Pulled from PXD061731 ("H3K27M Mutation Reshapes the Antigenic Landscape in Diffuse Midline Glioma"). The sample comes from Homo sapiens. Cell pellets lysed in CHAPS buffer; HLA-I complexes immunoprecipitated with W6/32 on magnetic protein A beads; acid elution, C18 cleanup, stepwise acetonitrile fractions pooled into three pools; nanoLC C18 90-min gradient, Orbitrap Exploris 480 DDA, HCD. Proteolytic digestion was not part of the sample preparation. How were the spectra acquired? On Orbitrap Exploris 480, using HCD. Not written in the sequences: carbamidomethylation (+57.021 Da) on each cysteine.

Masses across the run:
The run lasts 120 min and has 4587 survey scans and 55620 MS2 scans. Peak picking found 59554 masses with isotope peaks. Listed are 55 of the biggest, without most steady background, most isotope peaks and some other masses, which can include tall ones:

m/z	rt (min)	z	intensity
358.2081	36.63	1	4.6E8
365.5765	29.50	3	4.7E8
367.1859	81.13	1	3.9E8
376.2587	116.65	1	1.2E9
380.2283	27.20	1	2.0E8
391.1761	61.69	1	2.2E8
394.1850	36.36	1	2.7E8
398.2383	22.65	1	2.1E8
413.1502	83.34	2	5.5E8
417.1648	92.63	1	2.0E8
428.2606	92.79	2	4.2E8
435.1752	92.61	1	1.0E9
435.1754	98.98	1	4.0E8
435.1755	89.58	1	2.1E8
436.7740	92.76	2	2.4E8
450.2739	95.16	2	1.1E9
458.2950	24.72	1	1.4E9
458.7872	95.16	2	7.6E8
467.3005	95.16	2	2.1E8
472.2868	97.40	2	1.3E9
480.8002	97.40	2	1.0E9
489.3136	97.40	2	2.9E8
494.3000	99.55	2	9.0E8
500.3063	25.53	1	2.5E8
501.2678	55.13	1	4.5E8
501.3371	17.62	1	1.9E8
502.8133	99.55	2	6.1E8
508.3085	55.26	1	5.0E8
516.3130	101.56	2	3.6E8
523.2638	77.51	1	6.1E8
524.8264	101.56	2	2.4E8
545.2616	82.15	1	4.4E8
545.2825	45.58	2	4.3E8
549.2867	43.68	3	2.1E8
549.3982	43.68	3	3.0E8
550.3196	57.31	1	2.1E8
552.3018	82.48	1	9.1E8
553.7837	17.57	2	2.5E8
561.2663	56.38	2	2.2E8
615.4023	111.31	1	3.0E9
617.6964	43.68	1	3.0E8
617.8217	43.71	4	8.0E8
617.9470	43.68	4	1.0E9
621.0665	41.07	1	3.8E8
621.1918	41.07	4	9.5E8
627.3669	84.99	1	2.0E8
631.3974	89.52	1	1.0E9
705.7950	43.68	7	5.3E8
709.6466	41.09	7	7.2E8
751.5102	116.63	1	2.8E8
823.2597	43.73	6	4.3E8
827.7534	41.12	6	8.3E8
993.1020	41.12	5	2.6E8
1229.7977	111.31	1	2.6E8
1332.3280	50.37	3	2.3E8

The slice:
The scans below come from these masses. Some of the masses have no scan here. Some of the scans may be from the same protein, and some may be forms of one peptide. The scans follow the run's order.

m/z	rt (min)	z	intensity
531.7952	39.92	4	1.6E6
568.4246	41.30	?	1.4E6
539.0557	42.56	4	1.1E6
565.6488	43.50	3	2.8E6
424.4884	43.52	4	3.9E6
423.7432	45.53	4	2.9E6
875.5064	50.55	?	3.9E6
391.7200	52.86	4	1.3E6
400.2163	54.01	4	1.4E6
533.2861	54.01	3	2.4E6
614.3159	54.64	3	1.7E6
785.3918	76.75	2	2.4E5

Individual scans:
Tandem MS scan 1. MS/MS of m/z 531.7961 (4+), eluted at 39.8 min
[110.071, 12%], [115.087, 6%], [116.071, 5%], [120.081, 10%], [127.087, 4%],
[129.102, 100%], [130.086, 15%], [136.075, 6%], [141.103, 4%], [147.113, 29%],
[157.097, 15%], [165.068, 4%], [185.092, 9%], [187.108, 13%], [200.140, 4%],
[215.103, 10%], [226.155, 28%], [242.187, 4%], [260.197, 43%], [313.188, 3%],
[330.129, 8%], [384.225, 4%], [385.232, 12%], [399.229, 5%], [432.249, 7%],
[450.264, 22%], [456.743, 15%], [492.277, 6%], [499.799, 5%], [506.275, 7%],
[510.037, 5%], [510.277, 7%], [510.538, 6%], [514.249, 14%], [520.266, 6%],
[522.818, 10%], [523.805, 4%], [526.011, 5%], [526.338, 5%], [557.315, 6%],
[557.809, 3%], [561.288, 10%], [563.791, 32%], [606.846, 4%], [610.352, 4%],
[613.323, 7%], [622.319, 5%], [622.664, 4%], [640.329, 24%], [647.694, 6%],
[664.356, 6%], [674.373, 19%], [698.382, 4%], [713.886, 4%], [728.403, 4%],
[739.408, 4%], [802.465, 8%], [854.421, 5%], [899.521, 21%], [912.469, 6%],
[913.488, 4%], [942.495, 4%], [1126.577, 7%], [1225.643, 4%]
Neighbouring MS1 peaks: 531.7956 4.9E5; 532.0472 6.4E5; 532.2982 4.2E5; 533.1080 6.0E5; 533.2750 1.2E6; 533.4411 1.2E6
Putative peptide: SPKAKGEVDVDVPKLEGDLK [99%]
From: Neuroblast differentiation-associated protein AHNAK (AHNAK, Q09666)
Peak identities:
129.102 y1-H2O
130.086 y1-NH3
147.113 y1
157.097 b3 2+
185.092 b2
187.108 int VD-CO
200.140 int KA
215.103 int VD
226.155 int PK
242.187 y2-H2O
260.197 y2
313.188 b3
330.129 int DVD
384.225 b4
399.229 b8 2+
432.249 y4
450.264 y8 2+
456.743 b9 2+
499.799 y9 2+
506.275 b10 2+
510.037 y19 4+
557.315 y10 2+
561.288 y5
563.791 b11 2+
606.846 y11 2+
613.323 b12 2+
640.329 int PKLEGD
664.356 y12 2+
674.373 y6
698.382 b7
713.886 y13 2+
802.465 y7
899.521 y8
912.469 b9
1126.577 b11
1225.643 b12

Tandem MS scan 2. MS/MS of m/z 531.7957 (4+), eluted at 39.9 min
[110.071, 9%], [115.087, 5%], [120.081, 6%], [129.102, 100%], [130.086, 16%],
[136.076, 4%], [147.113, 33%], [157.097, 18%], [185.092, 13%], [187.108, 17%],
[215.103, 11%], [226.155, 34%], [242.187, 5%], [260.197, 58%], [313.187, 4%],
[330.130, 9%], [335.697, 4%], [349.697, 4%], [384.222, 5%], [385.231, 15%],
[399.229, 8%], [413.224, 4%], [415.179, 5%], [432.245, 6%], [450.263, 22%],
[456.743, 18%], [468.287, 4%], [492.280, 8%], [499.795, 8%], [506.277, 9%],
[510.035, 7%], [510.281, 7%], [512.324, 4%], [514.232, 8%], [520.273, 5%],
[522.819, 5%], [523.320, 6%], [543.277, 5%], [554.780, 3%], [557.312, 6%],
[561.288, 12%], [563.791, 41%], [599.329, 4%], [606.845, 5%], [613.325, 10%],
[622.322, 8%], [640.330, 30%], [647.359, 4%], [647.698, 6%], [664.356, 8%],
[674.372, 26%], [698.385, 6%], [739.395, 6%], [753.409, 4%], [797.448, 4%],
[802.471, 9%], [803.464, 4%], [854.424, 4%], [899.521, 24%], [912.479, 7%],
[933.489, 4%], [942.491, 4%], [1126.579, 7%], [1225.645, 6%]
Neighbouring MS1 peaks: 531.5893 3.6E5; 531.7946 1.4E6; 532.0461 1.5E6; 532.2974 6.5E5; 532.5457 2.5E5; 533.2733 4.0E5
Same precursor as scan 1 and at about the same time. Shared peaks include scan 1's y7, y8, y8 2+, y9 2+, y10 2+, y11 2+, y12 2+ and y19 4+.
Putative peptide: SPKAKGEVDVDVPKLEGDLK [99%]
From: Neuroblast differentiation-associated protein AHNAK (AHNAK, Q09666)
Peak identities:
129.102 y1-H2O
130.086 y1-NH3
147.113 y1
157.097 b3 2+
185.092 b2
187.108 int VD-CO
215.103 int VD
226.155 int PK
242.187 y2-H2O
260.197 y2
313.187 b3
330.130 int DVD
349.697 b7 2+
384.222 b4
399.229 b8 2+
432.245 y4
450.263 y8 2+
456.743 b9 2+
499.795 y9 2+
506.277 b10 2+
510.035 y19 4+
510.281 y19 4+ 13C
512.324 b5
543.277 y5-H2O
554.780 b11-H2O 2+
557.312 y10 2+
561.288 y5
563.791 b11 2+
606.845 y11 2+
613.325 b12 2+
622.322 b18 3+
640.330 int PKLEGD
647.359 y18 3+
647.698 y18 3+ 13C
664.356 y12 2+
674.372 y6
698.385 b7
797.448 b8
802.471 y7
899.521 y8
912.479 b9
1126.579 b11
1225.645 b12

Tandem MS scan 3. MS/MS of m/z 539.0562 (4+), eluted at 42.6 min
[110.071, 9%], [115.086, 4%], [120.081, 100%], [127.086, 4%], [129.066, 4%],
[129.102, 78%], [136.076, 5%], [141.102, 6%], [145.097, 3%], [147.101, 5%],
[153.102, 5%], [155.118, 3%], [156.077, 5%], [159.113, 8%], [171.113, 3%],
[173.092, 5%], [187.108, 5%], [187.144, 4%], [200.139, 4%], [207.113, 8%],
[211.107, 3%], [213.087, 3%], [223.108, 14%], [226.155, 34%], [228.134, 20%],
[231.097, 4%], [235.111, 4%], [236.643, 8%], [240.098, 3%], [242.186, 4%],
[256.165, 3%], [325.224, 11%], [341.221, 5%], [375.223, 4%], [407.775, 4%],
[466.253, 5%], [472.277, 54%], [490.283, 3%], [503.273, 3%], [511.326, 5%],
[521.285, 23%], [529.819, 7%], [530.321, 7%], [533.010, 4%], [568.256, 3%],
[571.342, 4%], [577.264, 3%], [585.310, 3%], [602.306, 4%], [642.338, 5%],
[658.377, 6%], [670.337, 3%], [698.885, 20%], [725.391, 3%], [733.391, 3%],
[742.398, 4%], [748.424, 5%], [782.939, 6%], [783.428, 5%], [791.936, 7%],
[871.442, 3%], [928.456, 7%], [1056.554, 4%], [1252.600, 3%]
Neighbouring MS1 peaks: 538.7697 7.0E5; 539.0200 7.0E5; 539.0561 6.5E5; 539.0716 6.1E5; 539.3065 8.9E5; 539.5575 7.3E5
Putative peptide: LNLKGPKVKGDMDVSVPKVE [90%]
From: Neuroblast differentiation-associated protein AHNAK (AHNAK, Q09666)
Peak identities:
200.139 a2
211.107 b2-NH3
226.155 b4-H2O 2+
228.134 b2
236.643 y4 2+
325.224 int PKV
341.221 b3
375.223 y3
466.253 b13 3+
472.277 y4
571.342 y5
658.377 y6
698.885 b13 2+
748.424 b14 2+
782.939 b15-H2O 2+
783.428 b15-NH3 2+
791.936 b15 2+

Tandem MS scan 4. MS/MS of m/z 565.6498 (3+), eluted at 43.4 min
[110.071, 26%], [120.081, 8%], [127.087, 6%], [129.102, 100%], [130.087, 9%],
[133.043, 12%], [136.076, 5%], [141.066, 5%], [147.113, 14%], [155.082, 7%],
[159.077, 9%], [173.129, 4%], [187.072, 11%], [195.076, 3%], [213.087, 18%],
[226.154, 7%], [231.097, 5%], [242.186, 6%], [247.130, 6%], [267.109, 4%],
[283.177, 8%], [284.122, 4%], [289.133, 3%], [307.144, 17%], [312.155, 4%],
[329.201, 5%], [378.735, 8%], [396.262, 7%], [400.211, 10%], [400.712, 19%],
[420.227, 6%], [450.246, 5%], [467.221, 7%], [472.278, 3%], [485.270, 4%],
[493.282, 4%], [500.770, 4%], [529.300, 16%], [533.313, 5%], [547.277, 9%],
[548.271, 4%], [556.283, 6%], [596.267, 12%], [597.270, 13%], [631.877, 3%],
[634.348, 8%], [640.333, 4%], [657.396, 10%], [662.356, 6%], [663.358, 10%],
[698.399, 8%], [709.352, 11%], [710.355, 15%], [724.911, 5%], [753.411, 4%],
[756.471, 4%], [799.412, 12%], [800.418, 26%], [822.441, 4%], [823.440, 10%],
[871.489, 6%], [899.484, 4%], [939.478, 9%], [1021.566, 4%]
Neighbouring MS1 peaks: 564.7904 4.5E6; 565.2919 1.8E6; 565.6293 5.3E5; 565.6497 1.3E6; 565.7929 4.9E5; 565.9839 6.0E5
Putative peptide: GELKGPELDVKGPKLD [99%]
From: Neuroblast differentiation-associated protein AHNAK (AHNAK, Q09666)
Peak identities:
159.077 a2
187.072 b2
247.130 y2
329.201 y6 2+
378.735 y7 2+
472.278 y4
485.270 b5
529.300 y5
634.348 y12 2+
657.396 y6
698.399 y13 2+
724.911 b14 2+
871.489 y8
939.478 b9

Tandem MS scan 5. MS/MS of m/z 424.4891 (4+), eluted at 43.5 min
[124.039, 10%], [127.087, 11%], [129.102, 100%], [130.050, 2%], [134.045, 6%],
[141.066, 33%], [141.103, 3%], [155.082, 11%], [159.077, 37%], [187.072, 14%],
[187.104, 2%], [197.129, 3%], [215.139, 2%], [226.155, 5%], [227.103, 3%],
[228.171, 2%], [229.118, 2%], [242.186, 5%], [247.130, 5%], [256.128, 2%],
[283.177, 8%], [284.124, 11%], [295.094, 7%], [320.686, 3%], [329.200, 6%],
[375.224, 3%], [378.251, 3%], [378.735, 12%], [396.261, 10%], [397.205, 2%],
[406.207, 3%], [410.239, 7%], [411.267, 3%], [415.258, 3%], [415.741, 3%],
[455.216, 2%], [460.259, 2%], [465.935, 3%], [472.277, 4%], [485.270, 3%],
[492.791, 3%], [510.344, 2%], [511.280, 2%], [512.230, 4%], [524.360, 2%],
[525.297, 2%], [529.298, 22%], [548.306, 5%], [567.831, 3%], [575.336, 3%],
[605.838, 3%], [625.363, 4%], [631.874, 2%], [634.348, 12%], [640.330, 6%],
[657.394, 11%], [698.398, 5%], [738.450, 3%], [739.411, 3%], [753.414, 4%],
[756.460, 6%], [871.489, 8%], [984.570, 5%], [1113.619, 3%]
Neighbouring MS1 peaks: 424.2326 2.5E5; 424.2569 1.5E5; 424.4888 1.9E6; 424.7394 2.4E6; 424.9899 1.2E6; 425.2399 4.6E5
Same neutral mass as scan 4, at another charge and at about the same time. The peaks in common include scan 4's y4, y5, y6, y6 2+, y7 2+, y8, y12 2+ and y13 2+.
Putative peptide: GELKGPELDVKGPKLD [99%]
From: Neuroblast differentiation-associated protein AHNAK (AHNAK, Q09666)
Peak identities:
127.087 int GP-CO
134.045 y1
155.082 int GP
159.077 a2
187.072 b2
226.155 int PK
227.103 int PE
228.171 int VK
229.118 y2-H2O
242.186 int LK
247.130 y2
283.177 int KGP
284.124 int GPE
320.686 y6-NH3 2+
329.200 y6 2+
375.224 y3
378.735 y7 2+
396.261 int LKGP
410.239 b4-H2O
455.216 int PELD
465.935 y13 3+
472.277 y4
485.270 b5
492.791 y9 2+
529.298 y5
548.306 y10-H2O 2+
605.838 y11 2+
634.348 y12 2+
657.394 y6
698.398 y13 2+
738.450 y7-H2O
756.460 y7
871.489 y8
984.570 y9
1113.619 y10

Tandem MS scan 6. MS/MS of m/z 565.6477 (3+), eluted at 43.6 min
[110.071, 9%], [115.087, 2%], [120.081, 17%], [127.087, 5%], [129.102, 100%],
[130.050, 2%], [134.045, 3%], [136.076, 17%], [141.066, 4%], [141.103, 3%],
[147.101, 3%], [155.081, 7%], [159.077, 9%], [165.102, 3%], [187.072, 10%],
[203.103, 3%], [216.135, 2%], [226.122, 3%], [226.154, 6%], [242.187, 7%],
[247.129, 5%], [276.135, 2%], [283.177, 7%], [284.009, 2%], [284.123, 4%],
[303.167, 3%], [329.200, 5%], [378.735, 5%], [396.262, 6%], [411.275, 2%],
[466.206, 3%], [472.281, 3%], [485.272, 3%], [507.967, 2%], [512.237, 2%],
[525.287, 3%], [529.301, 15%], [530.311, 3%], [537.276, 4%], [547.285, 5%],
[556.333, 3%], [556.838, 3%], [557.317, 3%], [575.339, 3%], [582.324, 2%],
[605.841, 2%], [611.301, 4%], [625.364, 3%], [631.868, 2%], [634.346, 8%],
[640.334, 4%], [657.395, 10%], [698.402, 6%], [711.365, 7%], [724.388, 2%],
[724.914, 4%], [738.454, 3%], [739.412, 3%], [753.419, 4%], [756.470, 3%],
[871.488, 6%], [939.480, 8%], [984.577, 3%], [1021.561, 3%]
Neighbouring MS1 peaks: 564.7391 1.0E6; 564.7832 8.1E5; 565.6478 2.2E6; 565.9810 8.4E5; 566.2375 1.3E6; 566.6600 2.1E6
Same neutral mass as scan 5, in a different charge state and at about the same time. The peaks in common include that scan's y6 2+, y7, y7 2+, y8, y9, y11 2+, y12 2+ and y13 2+.
Putative peptide: GELKGPELDVKGPKLD [99%]
From: Neuroblast differentiation-associated protein AHNAK (AHNAK, Q09666)
Peak identities:
134.045 y1
159.077 a2
187.072 b2
247.129 y2
283.177 int KGP
284.123 int GPE
329.200 y6 2+
378.735 y7 2+
396.262 int LKGP
411.275 int KGPK
472.281 y4
485.272 b5
529.301 y5
557.317 y10 2+
582.324 b6
605.841 y11 2+
634.346 y12 2+
657.395 y6
698.402 y13 2+
711.365 b7
724.914 b14 2+
738.454 y7-H2O
756.470 y7
871.488 y8
939.480 b9
984.577 y9

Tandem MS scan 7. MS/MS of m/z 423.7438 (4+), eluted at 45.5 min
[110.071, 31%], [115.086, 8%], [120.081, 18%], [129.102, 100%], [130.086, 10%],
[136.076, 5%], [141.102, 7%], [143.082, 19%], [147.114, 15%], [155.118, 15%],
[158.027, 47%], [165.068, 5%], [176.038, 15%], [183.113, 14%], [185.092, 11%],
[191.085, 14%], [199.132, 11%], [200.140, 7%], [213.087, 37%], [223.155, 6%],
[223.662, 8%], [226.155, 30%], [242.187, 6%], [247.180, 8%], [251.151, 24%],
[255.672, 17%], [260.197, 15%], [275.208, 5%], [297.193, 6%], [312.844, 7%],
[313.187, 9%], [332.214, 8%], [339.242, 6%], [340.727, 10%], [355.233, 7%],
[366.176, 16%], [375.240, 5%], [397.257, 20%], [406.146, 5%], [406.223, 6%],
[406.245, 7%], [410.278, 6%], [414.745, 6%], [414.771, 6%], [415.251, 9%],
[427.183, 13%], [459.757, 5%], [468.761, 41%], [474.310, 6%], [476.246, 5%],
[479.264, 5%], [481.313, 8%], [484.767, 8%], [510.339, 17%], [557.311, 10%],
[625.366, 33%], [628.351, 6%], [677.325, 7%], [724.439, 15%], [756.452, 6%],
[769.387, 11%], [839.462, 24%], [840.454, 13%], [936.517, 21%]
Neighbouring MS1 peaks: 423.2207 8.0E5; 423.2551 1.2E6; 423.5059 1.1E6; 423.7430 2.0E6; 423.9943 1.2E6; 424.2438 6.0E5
Putative peptide: KAPKISMPDVDLHLK [99%]
From: Neuroblast differentiation-associated protein AHNAK (AHNAK, Q09666)
Peak identities:
110.071 immonium H
129.102 y1-H2O
130.086 y1-NH3
147.114 y1
183.113 b2-NH3
199.132 y3 2+
200.140 b2
242.187 y2-H2O
255.672 y4 2+
260.197 y2
297.193 b3
312.844 y8 3+
313.187 y5 2+
339.242 int PKI
366.176 int DLH
397.257 y3
410.278 int APKI
427.183 int PDVD
459.757 y8-H2O 2+
468.761 y8 2+
476.246 b9-NH3 2+
479.264 int DLHL
484.767 b9 2+
510.339 y4
557.311 int PKISM
625.366 y5
677.325 int PDVDLH
724.439 y6
756.452 b7
839.462 y7
936.517 y8

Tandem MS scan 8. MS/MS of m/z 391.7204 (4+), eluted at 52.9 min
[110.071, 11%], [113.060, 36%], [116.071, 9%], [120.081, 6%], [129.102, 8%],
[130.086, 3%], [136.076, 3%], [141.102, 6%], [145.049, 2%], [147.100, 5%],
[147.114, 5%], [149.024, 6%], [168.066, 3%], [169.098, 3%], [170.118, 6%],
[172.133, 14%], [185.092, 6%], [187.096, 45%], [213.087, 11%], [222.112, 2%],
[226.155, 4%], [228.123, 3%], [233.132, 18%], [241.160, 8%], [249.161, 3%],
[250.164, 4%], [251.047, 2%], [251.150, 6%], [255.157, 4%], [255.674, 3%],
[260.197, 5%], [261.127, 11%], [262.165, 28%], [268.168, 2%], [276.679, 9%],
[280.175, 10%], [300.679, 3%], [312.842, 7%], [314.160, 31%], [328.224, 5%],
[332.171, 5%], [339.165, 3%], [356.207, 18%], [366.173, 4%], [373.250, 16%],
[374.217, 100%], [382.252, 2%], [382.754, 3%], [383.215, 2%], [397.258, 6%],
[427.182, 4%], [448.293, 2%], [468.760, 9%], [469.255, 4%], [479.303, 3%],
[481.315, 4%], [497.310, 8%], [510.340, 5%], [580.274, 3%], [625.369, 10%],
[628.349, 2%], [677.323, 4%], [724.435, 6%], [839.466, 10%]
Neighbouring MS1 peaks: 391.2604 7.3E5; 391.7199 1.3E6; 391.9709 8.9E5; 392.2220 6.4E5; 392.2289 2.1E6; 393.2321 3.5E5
Against scan 7, this peptide measures about 128.09 Da lighter. Recurring here: that scan's y3, y4, y4 2+, y5, y6, y7, y8 2+ and y8 3+. Shifted by that mass: scan 7's b3 to 169.098 (b2 here), b7 to 628.349 (b6 here).
Putative peptide: APKISMPDVDLHLK [99%]
From: Neuroblast differentiation-associated protein AHNAK (AHNAK, Q09666)
Peak identities:
110.071 immonium H
129.102 y1-H2O
130.086 y1-NH3
141.102 a2
147.114 y1
169.098 b2
249.161 b5 2+
255.674 y4 2+
260.197 y2
312.842 y8 3+
397.258 y3
468.760 y8 2+
479.303 b5-H2O
497.310 b5
510.340 y4
625.369 y5
628.349 b6
724.435 y6
839.466 y7

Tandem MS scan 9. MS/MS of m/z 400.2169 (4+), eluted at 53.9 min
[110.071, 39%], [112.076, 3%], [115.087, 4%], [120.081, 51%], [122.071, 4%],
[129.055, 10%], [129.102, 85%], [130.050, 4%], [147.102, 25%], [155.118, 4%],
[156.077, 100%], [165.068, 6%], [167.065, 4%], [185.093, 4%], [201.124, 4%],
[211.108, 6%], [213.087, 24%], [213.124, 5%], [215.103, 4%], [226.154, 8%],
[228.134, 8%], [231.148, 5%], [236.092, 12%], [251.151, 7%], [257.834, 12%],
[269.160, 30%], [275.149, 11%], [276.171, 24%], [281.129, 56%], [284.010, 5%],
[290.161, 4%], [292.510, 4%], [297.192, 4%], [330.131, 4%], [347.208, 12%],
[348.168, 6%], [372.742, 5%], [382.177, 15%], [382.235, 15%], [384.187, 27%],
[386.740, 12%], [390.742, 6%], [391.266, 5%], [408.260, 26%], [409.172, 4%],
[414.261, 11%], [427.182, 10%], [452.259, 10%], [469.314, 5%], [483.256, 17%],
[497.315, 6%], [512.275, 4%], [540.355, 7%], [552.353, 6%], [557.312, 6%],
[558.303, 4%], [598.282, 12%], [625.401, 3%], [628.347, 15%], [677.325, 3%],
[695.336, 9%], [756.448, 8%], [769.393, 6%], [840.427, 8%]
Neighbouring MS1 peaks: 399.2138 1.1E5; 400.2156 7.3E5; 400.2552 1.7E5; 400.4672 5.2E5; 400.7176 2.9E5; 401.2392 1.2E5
Putative peptide: FKAPKISMPDVDLH [99%]
From: Neuroblast differentiation-associated protein AHNAK (AHNAK, Q09666)
Peak identities:
110.071 immonium H
120.081 immonium F
156.077 y1
185.093 int PD-CO
201.124 int IS
213.087 int PD
215.103 int DV
226.154 int PK
251.151 y2-H2O
269.160 y2
276.171 b2
297.192 int KAP
330.131 int DVD
347.208 b3
348.168 y6 2+
384.187 y3
386.740 b7 2+
427.182 int PDVD
452.259 b8 2+
483.256 y4
557.312 int PKISM
558.303 b10 2+
598.282 y5
677.325 y6-H2O
695.336 y6

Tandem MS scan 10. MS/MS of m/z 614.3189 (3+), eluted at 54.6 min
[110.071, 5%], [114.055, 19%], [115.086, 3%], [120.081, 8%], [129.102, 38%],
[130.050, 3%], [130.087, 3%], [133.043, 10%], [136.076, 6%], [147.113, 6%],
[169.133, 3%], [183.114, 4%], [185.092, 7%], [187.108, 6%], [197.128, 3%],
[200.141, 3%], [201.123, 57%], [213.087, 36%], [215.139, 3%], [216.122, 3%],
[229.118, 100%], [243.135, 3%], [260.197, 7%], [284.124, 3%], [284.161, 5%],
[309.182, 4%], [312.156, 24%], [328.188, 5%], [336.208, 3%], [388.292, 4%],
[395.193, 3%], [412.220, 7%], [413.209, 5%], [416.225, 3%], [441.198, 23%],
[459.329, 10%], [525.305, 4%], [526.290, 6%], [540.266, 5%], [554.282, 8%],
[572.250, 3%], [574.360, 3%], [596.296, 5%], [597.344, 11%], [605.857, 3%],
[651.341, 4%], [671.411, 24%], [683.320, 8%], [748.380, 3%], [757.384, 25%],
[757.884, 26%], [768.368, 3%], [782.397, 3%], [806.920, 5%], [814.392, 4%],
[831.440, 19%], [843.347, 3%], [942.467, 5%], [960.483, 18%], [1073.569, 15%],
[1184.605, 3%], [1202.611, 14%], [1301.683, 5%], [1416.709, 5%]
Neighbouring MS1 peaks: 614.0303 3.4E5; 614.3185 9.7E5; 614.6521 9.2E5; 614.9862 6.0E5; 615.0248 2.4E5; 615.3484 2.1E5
Putative peptide: VEVPDVELECPDAKLK [99%]
From: Neuroblast differentiation-associated protein AHNAK (AHNAK, Q09666)
Peak identities:
129.102 y1-H2O
130.087 y1-NH3
133.043 immonium C(cam)
147.113 y1
169.133 int VP-CO
185.092 int PD-CO
197.128 int VP
200.141 int AK
201.123 a2
213.087 int PD
215.139 int EL-CO
229.118 b2
243.135 int EL
260.197 y2
284.124 int PDA
312.156 int VPD
328.188 b3
336.208 y6 2+
388.292 y3
412.220 int PDAK
416.225 y7 2+
441.198 int EVPD
459.329 y4
525.305 int PDAKL
540.266 b5
554.282 int PDVEL
574.360 y5
651.341 y11 2+
671.411 y6
748.380 y13-H2O 2+
757.384 y13 2+
757.884 y13 2+ 13C
806.920 y14 2+
831.440 y7
942.467 y8-H2O
960.483 y8
1073.569 y9
1184.605 y10-H2O
1202.611 y10
1301.683 y11
1416.709 y12

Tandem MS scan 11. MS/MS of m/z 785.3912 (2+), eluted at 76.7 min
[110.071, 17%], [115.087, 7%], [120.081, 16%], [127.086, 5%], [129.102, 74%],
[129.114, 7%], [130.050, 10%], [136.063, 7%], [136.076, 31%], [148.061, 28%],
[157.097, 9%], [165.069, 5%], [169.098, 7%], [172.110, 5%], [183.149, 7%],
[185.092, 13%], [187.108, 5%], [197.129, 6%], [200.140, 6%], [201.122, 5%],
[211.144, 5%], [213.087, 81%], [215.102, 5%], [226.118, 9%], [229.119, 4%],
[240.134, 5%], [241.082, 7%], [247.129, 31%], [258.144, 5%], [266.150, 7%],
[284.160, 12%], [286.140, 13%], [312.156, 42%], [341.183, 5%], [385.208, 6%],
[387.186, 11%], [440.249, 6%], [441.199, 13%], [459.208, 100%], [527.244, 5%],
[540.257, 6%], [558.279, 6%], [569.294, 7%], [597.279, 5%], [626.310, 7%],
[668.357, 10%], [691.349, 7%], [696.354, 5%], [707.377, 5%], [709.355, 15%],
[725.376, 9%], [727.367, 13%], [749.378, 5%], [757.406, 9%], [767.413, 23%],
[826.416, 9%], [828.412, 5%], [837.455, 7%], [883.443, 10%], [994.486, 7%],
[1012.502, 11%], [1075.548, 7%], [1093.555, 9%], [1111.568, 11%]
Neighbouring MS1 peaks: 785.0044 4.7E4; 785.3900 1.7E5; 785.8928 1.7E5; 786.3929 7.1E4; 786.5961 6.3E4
Putative peptide: GDLTGPSVGVEVPDVE [99%]
From: Neuroblast differentiation-associated protein AHNAK (AHNAK, Q09666)
Peak identities:
130.050 y1-H2O
148.061 y1
229.119 y2-H2O
247.129 y2
258.144 a3
266.150 int PSV-H2O
284.160 int PSV
286.140 b3
312.156 int VPD
341.183 int GPSV
385.208 int VGVE
387.186 b4
440.249 int PSVGV
441.199 y4-H2O
459.208 y4
540.257 y5-H2O
558.279 y5
569.294 int PSVGVE
709.355 b8-H2O
727.367 b8
883.443 b10
994.486 b11-H2O
1012.502 b11
1093.555 b12-H2O
1111.568 b12

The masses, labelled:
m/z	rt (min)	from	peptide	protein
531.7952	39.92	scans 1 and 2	SPKAKGEVDVDVPKLEGDLK	AHNAK
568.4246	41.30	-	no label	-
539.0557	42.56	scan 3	LNLKGPKVKGDMDVSVPKVE	AHNAK
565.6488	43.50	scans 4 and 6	GELKGPELDVKGPKLD	AHNAK
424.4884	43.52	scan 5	GELKGPELDVKGPKLD	AHNAK
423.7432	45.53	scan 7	KAPKISMPDVDLHLK	AHNAK
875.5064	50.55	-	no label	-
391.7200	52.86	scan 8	APKISMPDVDLHLK	AHNAK
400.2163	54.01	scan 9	FKAPKISMPDVDLH	AHNAK
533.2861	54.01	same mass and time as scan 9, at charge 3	FKAPKISMPDVDLH	AHNAK
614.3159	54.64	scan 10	VEVPDVELECPDAKLK	AHNAK
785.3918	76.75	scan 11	GDLTGPSVGVEVPDVE	AHNAK

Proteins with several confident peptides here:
- Scans 1, 2, 3, 4, 5, 6, 7, 8, 9, 10 and 11: 8 peptides of Neuroblast differentiation-associated protein AHNAK (AHNAK, Q09666). These scans cover residues 1648-1663, 1882-1906, 2191-2210, 2339-2354 and 2397-2416 of its 5890 residues.